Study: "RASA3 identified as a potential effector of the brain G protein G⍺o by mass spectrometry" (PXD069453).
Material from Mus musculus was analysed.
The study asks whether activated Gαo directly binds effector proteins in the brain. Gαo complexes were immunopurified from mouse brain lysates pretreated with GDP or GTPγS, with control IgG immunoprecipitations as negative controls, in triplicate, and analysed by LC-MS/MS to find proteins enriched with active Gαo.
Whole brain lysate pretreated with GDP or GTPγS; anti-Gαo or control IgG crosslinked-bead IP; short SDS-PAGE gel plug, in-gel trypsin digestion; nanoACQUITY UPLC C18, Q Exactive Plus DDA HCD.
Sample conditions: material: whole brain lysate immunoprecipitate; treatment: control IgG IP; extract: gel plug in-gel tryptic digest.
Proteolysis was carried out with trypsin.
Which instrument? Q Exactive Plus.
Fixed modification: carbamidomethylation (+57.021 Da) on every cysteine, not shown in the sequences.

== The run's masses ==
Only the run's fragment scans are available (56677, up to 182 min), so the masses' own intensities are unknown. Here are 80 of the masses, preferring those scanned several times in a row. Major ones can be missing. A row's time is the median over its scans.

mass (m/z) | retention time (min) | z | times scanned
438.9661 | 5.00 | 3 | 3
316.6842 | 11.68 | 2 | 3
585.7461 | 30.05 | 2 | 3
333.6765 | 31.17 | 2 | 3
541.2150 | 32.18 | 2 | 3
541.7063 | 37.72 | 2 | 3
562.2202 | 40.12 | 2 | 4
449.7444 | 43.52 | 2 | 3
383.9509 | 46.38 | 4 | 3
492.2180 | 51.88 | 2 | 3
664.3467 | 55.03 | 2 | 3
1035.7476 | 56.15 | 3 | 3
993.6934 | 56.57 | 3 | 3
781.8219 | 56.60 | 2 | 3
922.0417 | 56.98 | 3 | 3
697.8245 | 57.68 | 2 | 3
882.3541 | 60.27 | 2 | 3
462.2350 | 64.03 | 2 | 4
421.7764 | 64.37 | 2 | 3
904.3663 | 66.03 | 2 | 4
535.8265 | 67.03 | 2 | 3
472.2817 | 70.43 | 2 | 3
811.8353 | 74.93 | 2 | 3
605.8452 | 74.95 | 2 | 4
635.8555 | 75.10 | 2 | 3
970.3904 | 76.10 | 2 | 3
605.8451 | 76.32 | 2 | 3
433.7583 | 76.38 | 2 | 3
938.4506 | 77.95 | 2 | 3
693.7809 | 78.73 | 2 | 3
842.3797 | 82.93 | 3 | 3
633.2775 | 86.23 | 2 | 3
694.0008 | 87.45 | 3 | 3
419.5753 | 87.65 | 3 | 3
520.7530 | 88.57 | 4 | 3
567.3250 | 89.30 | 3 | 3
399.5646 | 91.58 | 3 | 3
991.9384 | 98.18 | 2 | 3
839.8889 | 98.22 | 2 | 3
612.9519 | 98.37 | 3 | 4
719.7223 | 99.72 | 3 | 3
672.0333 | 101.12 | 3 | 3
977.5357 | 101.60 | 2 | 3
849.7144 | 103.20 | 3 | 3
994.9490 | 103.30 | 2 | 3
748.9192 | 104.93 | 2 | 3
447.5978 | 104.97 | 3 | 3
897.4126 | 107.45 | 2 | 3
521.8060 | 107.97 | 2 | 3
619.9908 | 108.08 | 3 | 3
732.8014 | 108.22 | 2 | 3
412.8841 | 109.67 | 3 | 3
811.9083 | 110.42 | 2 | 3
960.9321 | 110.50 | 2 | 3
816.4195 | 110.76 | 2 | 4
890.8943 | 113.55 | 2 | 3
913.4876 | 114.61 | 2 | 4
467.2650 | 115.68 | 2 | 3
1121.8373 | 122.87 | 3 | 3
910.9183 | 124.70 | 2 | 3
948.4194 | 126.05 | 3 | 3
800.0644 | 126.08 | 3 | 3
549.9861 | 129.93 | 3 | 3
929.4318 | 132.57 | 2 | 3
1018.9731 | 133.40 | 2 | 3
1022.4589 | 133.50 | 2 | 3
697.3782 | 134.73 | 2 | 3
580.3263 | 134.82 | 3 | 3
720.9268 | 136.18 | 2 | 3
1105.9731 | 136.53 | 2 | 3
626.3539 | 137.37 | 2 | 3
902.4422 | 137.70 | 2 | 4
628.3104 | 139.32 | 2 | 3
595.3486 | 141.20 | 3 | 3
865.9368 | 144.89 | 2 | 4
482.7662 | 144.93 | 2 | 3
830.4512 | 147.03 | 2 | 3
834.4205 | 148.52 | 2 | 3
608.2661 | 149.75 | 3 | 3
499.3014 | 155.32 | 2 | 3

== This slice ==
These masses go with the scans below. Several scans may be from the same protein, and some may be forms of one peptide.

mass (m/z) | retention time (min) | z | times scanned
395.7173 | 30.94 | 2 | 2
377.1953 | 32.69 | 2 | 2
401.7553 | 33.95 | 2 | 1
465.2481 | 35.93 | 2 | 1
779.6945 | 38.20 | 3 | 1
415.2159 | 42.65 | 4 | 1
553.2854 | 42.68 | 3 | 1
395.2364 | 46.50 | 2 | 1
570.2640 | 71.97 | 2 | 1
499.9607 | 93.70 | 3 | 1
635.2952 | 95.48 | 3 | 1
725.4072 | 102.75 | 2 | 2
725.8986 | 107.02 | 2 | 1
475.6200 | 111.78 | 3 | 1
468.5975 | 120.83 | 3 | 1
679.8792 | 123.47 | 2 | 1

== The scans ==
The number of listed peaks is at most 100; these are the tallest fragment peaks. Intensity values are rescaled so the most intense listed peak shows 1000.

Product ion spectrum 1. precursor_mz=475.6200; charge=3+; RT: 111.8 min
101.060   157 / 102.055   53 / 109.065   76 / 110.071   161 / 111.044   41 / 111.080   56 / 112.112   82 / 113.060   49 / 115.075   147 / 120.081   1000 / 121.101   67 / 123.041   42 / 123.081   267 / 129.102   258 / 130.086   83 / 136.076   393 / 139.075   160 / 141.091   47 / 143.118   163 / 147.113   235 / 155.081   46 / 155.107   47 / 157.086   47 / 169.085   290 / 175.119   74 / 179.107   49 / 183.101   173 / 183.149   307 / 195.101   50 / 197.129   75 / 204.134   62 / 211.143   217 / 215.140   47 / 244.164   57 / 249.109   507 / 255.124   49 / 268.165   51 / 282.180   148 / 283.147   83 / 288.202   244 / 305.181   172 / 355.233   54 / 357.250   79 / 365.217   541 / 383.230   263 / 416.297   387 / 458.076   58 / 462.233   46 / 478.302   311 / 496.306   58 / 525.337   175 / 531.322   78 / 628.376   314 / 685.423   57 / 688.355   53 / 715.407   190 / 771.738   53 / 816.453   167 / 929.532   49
Sequence: [+26.0157]-IAATILTSPDLRK
Probability: 90%
From: Aspartate aminotransferase, mitochondrial (Got2, P05202)
Fragment matches:
mz,ion
112.112,a1
129.102,y1-H2O
130.086,y1-NH3
147.113,y1
183.149,a2
211.143,b2
282.180,b3
355.233,a4
365.217,b4-H2O
383.230,b4
416.297,y3
478.302,b5-H2O
496.306,b5
531.322,y4
628.376,y5
715.407,y6
816.453,y7
929.532,y8

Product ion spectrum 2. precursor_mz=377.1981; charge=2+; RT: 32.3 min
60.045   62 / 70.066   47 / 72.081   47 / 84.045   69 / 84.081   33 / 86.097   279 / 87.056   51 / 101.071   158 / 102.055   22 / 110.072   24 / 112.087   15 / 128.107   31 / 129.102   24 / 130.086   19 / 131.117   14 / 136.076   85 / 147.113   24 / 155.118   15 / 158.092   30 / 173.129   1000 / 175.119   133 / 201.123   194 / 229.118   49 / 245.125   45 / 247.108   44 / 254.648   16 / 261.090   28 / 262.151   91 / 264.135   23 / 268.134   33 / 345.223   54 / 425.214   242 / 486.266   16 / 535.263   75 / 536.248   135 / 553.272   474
Sequence: LSAGYSR
Probability: 85%
From: Epithelial sodium channel subunit alpha (Scnn1a, Q61180)
Fragment matches:
mz,ion
60.045,S immonium
86.097,L/I immonium
112.087,R-NH3 immonium
136.076,Y immonium
158.092,y1-NH3
173.129,a2
175.119,y1
201.123,b2
245.125,y2-NH3
262.151,y2
268.134,y5-H2O^2+
425.214,y3
535.263,y5-H2O
536.248,y5-NH3
553.272,y5

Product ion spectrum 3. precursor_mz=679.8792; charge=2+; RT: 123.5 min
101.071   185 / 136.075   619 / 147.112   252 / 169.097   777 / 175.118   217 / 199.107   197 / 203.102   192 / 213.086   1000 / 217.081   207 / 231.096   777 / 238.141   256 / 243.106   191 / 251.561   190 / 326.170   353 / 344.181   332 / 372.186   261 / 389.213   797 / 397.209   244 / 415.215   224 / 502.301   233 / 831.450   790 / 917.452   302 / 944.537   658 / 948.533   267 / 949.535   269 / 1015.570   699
Sequence: [+42.0106]-TSIAIDTIINQK
Probability: 85%
From: ATP synthase F(1) complex subunit alpha, mitochondrial (Atp5f1a, Q03265)
Fragment matches:
mz,ion
101.071,Q immonium
147.112,y1
203.102,a2
213.086,b2-H2O
217.081,internal-DT
231.096,b2
243.106,internal-NQ
326.170,b3-H2O
344.181,b3
372.186,y3-NH3
389.213,y3
397.209,b4-H2O
415.215,b4
502.301,y4
831.450,y7
944.537,y8
1015.570,y9

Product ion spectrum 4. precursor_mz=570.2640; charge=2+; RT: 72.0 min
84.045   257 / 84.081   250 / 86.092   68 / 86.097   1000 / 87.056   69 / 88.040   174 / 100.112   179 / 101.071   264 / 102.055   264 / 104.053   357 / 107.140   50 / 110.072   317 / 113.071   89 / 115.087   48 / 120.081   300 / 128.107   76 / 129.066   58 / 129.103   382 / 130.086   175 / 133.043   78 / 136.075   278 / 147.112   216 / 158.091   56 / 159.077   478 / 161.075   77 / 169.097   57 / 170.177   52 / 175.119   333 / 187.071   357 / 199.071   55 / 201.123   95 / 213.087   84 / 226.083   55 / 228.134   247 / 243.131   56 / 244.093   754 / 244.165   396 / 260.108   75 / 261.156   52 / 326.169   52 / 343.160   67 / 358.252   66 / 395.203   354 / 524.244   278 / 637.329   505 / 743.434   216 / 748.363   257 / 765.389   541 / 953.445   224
Sequence: DAGMQLQ[+0.9840]GYR
Probability: 90%
From: Aspartate aminotransferase, mitochondrial (Got2, P05202)
Fragment matches:
mz,ion
84.045,Q-NH3 immonium
86.097,L/I immonium
88.040,a1
101.071,Q immonium
104.053,M immonium
129.066,internal-AG
136.075,Y immonium
158.091,y1-NH3
159.077,a2
175.119,y1
187.071,b2
226.083,b3-H2O
244.093,b3
260.108,internal-MQ
395.203,y3
524.244,y4
637.329,y5
748.363,y6-NH3
765.389,y6
953.445,y8

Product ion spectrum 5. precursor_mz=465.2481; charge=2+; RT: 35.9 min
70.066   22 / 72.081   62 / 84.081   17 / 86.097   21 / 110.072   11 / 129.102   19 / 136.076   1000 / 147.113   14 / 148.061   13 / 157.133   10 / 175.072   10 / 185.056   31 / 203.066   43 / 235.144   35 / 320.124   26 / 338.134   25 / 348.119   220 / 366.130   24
Sequence: not identified

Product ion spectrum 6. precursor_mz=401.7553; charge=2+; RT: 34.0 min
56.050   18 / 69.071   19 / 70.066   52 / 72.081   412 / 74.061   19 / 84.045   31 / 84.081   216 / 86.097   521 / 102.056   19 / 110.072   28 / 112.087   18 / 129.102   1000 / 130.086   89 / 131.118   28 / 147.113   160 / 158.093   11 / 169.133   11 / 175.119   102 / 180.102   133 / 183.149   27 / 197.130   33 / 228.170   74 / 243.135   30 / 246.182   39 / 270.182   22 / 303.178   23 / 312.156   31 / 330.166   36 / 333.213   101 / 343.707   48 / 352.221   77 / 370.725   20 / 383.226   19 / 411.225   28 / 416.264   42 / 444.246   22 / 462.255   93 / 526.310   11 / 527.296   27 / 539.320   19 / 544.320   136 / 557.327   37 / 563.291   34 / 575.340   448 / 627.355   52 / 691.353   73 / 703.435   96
Sequence: VKIESVK
Probability: 99%
From: Microtubule-associated protein 2 (Map2, P20357)
Fragment matches:
mz,ion
72.081,V immonium
84.045,E-H2O immonium
84.081,K-NH3 immonium
86.097,L/I immonium
102.056,E immonium
129.102,y1-H2O
130.086,y1-NH3
147.113,y1
228.170,b2
243.135,internal-IE
246.182,y2
312.156,internal-IES-H2O
330.166,internal-IES
333.213,y3
343.707,y6-NH3^2+
352.221,y6^2+
444.246,y4-H2O
462.255,y4
539.320,b5-H2O
557.327,b5
575.340,y5
703.435,y6

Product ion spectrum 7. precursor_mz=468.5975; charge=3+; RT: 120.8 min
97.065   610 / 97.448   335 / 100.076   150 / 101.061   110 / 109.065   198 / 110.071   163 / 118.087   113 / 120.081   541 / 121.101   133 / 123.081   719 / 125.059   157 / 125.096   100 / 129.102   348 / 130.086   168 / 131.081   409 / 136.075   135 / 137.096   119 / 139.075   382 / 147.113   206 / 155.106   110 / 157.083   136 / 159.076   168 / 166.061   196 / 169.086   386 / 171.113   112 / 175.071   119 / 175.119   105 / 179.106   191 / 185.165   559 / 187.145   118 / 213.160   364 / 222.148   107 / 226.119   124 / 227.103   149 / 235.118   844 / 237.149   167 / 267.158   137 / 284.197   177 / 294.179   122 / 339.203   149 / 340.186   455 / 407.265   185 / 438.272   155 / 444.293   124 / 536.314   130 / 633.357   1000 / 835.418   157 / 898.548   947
Sequence: IVAATLSDPELFK
Probability: 99%
From: Aspartate aminotransferase, cytoplasmic (Got1, P05201)
Fragment matches:
mz,ion
120.081,F immonium
129.102,y1-H2O
130.086,y1-NH3
147.113,y1
185.165,a2
213.160,b2
284.197,b3
294.179,y2
340.186,internal-PEL
407.265,y3
438.272,b5-H2O
536.314,y4
633.357,y5
835.418,y7

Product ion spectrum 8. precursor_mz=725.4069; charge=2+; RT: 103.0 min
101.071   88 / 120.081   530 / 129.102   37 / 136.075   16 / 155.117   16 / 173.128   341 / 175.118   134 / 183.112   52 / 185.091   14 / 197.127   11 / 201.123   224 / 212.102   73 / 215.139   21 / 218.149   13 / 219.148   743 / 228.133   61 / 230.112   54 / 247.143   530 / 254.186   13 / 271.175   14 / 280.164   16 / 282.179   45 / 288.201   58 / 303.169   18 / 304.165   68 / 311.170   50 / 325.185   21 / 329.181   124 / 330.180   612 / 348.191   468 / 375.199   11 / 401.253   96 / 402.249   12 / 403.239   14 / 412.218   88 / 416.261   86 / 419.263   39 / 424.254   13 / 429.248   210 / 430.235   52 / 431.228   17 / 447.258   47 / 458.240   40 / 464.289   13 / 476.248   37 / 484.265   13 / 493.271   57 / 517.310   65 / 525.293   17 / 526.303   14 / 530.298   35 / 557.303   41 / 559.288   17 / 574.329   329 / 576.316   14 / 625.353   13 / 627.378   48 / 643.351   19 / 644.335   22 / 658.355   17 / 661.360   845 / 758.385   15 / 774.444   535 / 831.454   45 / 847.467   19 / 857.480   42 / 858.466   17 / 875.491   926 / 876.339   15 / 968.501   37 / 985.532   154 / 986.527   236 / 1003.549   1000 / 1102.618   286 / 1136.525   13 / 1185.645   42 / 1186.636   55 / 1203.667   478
Sequence: FVTVQTISGTGALR
Probability: 99%
From: Aspartate aminotransferase, mitochondrial (Got2, P05202)
Fragment matches:
mz,ion
101.071,Q immonium
120.081,F immonium
173.128,internal-VT-CO
175.118,y1
183.112,internal-VT-H2O
197.127,internal-TI-H2O
201.123,internal-VT
212.102,internal-QT-H2O
215.139,internal-TI
219.148,a2
228.133,internal-VQ
230.112,internal-QT
247.143,b2
271.175,y2-NH3
288.201,y2
311.170,internal-TVQ-H2O
329.181,internal-TVQ
330.180,b3-H2O
348.191,b3
416.261,y4
419.263,a4
429.248,b4-H2O
447.258,b4
493.271,y10-H2O^2+
517.310,y5
557.303,b5-H2O
574.329,y6
643.351,y7-H2O
644.335,y7-NH3
658.355,b6-H2O
661.360,y7
774.444,y8
857.480,y9-H2O
858.466,b8-H2O
875.491,y9
985.532,y10-H2O
986.527,y10-NH3
1003.549,y10
1102.618,y11
1185.645,y12-H2O
1186.636,y12-NH3
1203.667,y12

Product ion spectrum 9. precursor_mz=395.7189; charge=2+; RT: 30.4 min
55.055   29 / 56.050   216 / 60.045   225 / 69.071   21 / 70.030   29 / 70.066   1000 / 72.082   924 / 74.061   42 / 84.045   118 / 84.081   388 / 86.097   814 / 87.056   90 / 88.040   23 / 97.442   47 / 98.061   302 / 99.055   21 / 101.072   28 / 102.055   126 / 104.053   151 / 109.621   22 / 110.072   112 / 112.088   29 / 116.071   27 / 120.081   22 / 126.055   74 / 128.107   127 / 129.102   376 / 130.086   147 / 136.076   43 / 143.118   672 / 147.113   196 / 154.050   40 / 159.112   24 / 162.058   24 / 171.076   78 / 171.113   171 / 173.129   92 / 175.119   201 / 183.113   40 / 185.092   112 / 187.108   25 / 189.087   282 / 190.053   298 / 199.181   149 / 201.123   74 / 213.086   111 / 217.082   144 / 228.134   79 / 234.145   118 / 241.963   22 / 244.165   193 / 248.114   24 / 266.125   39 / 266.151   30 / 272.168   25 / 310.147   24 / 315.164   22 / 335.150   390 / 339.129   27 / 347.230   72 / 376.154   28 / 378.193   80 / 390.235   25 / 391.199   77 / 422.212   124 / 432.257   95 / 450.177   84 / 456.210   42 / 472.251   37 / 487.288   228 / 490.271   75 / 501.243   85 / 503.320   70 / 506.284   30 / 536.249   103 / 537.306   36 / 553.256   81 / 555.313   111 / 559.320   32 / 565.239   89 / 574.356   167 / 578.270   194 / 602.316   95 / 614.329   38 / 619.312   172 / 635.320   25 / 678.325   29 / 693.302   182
Sequence: SEAGVISK
Probability: 95%
From: AP-3 complex subunit beta-1 (Ap3b1, Q9Z1T1)
Fragment matches:
mz,ion
60.045,a1
72.082,V immonium
84.045,E-H2O immonium
84.081,K-NH3 immonium
86.097,L/I immonium
102.055,E immonium
129.102,y1-H2O
130.086,y1-NH3
147.113,y1
189.087,a2
217.082,b2
228.134,internal-AGV
234.145,y2
347.230,y3
503.320,y5
574.356,y6

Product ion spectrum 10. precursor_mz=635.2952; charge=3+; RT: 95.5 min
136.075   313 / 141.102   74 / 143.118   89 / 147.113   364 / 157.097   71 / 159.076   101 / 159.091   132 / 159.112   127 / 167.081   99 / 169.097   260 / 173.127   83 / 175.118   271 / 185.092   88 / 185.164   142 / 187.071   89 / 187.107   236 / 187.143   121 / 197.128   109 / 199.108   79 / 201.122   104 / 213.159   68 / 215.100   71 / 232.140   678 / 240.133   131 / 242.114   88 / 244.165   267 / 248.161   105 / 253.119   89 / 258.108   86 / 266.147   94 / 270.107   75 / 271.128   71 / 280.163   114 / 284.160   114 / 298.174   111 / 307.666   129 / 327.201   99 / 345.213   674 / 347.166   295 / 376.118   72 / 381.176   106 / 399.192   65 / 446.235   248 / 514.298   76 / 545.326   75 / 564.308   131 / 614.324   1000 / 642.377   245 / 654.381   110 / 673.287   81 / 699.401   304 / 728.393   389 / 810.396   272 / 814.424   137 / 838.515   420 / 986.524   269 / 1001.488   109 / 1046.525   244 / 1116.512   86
Sequence: GEAIETDDTMGGIPAVN[+0.9840]GR
Probability: 90%
From: Phosphatidylinositol 4-phosphate 5-kinase type-1 gamma (Pip5k1c, O70161)
Fragment matches:
mz,ion
159.076,a2
175.118,y1
187.071,b2
232.140,y2
258.108,b3
307.666,y6^2+
347.166,y3
446.235,y4
614.324,y6
Another precursor seems to contribute: VDPSLMEDSDDGPSLPTK (3+), giving y1 147.113, b2 215.100, y2 248.161, y3 345.213, y5 545.326, y6 642.377, y7 699.401, y8 814.424

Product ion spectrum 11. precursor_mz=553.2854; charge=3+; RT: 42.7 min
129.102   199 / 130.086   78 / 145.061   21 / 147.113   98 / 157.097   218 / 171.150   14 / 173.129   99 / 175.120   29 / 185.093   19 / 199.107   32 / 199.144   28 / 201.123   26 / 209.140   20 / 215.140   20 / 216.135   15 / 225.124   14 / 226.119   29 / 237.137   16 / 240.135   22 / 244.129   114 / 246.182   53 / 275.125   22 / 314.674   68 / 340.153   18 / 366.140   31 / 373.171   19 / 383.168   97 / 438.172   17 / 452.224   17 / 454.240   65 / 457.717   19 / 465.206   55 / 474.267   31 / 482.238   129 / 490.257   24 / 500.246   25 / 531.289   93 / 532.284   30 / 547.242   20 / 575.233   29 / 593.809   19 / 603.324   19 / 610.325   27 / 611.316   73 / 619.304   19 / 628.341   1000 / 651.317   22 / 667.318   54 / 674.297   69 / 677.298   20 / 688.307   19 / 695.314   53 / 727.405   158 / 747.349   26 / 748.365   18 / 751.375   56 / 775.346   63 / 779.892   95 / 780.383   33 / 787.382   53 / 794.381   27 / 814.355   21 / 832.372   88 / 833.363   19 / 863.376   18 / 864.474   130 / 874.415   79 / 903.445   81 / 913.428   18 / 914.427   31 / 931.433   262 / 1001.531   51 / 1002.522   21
Sequence: VGSLDNAHHVPGGGNVK
Probability: 99%
From: Microtubule-associated protein 2 (Map2, P20357)
Fragment matches:
mz,ion
129.102,a2
130.086,y1-NH3
145.061,internal-GS
147.113,y1
157.097,b2
173.129,internal-SL-CO
201.123,internal-SL
209.140,internal-HV-CO
216.135,a3
226.119,b3-H2O
237.137,internal-HV
244.129,b3
246.182,y2
275.125,internal-HH
314.674,y7^2+
373.171,internal-GSLD
383.168,internal-PGGGN
438.172,internal-DNAH
474.267,y5
482.238,internal-PGGGNV
531.289,y6
593.809,y12^2+
611.316,y7-NH3
628.341,y7
651.317,y13^2+
727.405,y8
751.375,y15^2+
779.892,y16^2+
794.381,b8
864.474,y9
903.445,a9
913.428,b9-H2O
931.433,b9
1001.531,y10

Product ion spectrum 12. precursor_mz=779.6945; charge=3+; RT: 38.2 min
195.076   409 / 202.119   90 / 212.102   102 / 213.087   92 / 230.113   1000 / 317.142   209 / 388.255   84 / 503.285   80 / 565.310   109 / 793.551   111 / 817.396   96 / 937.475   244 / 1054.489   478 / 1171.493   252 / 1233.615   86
Sequence: TQSSGQDGRPQEEPHAEDLQK
Probability: 90%
From: Phosphatidylinositol 4-phosphate 5-kinase type-1 gamma (Pip5k1c, O70161)
Fragment matches:
mz,ion
202.119,a2
212.102,b2-H2O
213.087,b2-NH3
230.113,b2
317.142,b3
388.255,y3
503.285,y4
817.396,y14^2+
937.475,y8
1054.489,y19^2+

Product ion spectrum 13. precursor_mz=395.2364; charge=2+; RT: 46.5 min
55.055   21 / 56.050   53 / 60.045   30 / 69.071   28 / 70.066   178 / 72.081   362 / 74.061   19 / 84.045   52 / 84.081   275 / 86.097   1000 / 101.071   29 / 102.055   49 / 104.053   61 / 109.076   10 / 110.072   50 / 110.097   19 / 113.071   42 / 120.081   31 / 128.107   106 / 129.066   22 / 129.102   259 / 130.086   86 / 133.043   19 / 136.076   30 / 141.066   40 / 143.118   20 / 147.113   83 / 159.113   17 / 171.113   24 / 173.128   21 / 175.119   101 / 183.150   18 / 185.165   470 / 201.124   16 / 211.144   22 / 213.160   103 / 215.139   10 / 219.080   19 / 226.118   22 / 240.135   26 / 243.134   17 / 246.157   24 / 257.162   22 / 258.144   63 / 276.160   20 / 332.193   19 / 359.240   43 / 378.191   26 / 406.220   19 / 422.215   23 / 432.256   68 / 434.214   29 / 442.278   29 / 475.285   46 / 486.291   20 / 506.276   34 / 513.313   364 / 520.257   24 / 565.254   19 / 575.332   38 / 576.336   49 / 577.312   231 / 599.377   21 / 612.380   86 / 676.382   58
Sequence: IVAM[+15.9949]IAR
Probability: 99%
From: AP-3 complex subunit beta-2 (Ap3b2, Q9JME5)
Fragment matches:
mz,ion
72.081,V immonium
86.097,L/I immonium
104.053,M immonium
143.118,internal-VA-CO
171.113,internal-VA
175.119,y1
185.165,a2
213.160,b2
219.080,internal-AM[+15.9949]
246.157,y2
359.240,y3
442.278,y4-CH4SO
506.276,y4
513.313,y5-CH4SO
577.312,y5
612.380,y6-CH4SO
676.382,y6

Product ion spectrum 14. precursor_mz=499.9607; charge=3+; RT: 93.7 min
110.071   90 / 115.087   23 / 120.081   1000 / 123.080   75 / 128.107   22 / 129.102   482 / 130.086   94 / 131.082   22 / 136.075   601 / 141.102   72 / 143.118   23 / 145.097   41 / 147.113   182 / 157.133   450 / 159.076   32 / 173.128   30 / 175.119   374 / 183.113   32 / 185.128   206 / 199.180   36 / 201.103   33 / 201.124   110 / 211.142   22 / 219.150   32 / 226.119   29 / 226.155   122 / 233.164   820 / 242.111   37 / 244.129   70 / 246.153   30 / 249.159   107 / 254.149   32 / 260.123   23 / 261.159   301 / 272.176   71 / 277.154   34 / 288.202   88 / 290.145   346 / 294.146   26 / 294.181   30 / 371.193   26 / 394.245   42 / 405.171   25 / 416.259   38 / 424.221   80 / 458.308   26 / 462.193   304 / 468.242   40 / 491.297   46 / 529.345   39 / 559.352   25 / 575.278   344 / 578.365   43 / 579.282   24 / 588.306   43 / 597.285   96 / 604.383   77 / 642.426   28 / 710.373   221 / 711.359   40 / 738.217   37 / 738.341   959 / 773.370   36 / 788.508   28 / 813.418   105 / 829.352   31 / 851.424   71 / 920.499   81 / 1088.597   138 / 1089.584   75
Sequence: LAPKPAPILESSFK
Probability: 99%
From: AP-3 complex subunit beta-2 (Ap3b2, Q9JME5)
Fragment matches:
mz,ion
120.081,F immonium
129.102,y1-H2O
130.086,y1-NH3
147.113,y1
157.133,a2
185.128,b2
277.154,y2-NH3
290.145,y5-H2O^2+
294.181,y2
394.245,internal-APKP
468.242,y4
491.297,internal-PKPAP
578.365,b6
579.282,y5-H2O
597.285,y5
604.383,internal-PKPAPI
710.373,y6
788.508,b8
920.499,y8
1088.597,y10

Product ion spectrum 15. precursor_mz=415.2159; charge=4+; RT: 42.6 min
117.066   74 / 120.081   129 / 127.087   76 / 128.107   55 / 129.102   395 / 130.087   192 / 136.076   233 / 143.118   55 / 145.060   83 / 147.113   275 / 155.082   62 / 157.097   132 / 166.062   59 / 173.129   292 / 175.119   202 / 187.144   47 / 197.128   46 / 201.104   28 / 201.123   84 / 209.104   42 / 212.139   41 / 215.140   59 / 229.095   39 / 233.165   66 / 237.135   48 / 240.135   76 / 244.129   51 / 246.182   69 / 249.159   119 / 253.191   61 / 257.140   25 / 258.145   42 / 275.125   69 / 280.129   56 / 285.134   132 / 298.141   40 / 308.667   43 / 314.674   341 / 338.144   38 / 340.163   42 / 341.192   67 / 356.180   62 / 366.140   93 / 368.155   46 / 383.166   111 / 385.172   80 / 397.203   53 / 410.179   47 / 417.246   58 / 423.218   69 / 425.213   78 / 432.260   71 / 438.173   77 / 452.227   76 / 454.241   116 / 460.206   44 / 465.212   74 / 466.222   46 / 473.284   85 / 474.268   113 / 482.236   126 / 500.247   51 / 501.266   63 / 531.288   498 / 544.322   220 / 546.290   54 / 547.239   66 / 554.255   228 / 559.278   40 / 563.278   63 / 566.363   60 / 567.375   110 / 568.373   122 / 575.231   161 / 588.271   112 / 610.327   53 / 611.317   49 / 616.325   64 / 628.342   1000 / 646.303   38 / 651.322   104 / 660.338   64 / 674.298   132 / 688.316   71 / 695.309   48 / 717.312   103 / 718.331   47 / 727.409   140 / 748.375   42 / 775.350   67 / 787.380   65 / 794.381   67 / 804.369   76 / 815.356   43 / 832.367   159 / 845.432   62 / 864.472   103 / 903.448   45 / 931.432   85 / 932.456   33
Same neutral mass as scan 11, at another charge and at about the same time. Recurring here: scan 11's y2, y5, y6, y7, y7^2+, y8, y9 and y13^2+.
Sequence: VGSLDNAHHVPGGGNVK
Probability: 99%
From: Microtubule-associated protein 2 (Map2, P20357)
Fragment matches:
mz,ion
129.102,a2
130.087,y1-NH3
147.113,y1
157.097,b2
229.095,internal-GGN
240.135,internal-GSL-H2O
244.129,b3
246.182,y2
258.145,internal-GSL
314.674,y7^2+
383.166,internal-PGGGN
417.246,y4
438.173,internal-DNAH
460.206,internal-NAHH
466.222,b9^2+
474.268,y5
482.236,internal-PGGGNV
501.266,y10^2+
531.288,y6
611.317,y7-NH3
628.342,y7
651.322,y13^2+
727.409,y8
794.381,b8
864.472,y9
903.448,a9
931.432,b9

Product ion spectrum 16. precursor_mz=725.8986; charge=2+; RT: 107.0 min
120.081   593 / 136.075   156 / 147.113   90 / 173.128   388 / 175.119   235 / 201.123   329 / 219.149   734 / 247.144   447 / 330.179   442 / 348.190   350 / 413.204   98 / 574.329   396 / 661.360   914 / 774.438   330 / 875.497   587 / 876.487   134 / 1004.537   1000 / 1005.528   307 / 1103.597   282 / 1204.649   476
Against scan 8, this peptide measures about 0.98 Da heavier. The peaks in common include scan 8's b2, b3, y1, y6, y7, y8 and y9. Shifted by that mass: that scan's y10 to 1004.537, y11 to 1103.597, y12 to 1204.649.
Sequence: FVTVQ[+0.9840]TISGTGALR
Probability: 99%
From: Aspartate aminotransferase, mitochondrial (Got2, P05202)
Fragment matches:
mz,ion
120.081,F immonium
173.128,internal-VT-CO
175.119,y1
201.123,internal-VT
219.149,a2
247.144,b2
330.179,b3-H2O
348.190,b3
574.329,y6
661.360,y7
774.438,y8
875.497,y9
1004.537,y10
1103.597,y11
1204.649,y12

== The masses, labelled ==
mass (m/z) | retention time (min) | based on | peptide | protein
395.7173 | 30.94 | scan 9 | SEAGVISK | Ap3b1
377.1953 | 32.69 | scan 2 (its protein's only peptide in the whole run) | LSAGYSR | Scnn1a (rests on one peptide)
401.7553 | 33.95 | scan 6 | VKIESVK | Map2
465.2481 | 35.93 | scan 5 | unknown | -
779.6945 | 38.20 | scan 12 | TQSSGQDGRPQEEPHAEDLQK | Pip5k1c
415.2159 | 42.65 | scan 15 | VGSLDNAHHVPGGGNVK | Map2
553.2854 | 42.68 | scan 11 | VGSLDNAHHVPGGGNVK | Map2
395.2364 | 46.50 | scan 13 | IVAM[+15.9949]IAR | Ap3b2
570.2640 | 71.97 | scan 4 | DAGMQLQ[+0.9840]GYR | Got2
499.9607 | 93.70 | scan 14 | LAPKPAPILESSFK | Ap3b2
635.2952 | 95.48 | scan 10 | GEAIETDDTMGGIPAVN[+0.9840]GR | Pip5k1c
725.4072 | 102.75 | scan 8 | FVTVQTISGTGALR | Got2
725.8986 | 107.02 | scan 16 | FVTVQ[+0.9840]TISGTGALR | Got2
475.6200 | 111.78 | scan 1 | [+26.0157]-IAATILTSPDLRK | Got2
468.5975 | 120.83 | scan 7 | IVAATLSDPELFK | Got1
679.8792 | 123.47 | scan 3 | [+42.0106]-TSIAIDTIINQK | Atp5f1a

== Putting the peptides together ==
- Scans 1, 4, 8 and 16: 3 peptides of Aspartate aminotransferase, mitochondrial (Got2, P05202). These scans cover residues 126-139, 171-180 and 326-338 of its 430 residues.
- Scans 6, 11 and 15: 2 peptides of Microtubule-associated protein 2 (Map2, P20357). These scans cover residues 1724-1730 and 1741-1757 of its 1828 residues.
- Scans 10 and 12: 2 peptides of Phosphatidylinositol 4-phosphate 5-kinase type-1 gamma (Pip5k1c, O70161). These scans cover residues 368-386 and 552-572 of its 661 residues.
- Scans 13 and 14: 2 peptides of AP-3 complex subunit beta-2 (Ap3b2, Q9JME5). These scans cover residues 61-67 and 604-617 of its 1082 residues.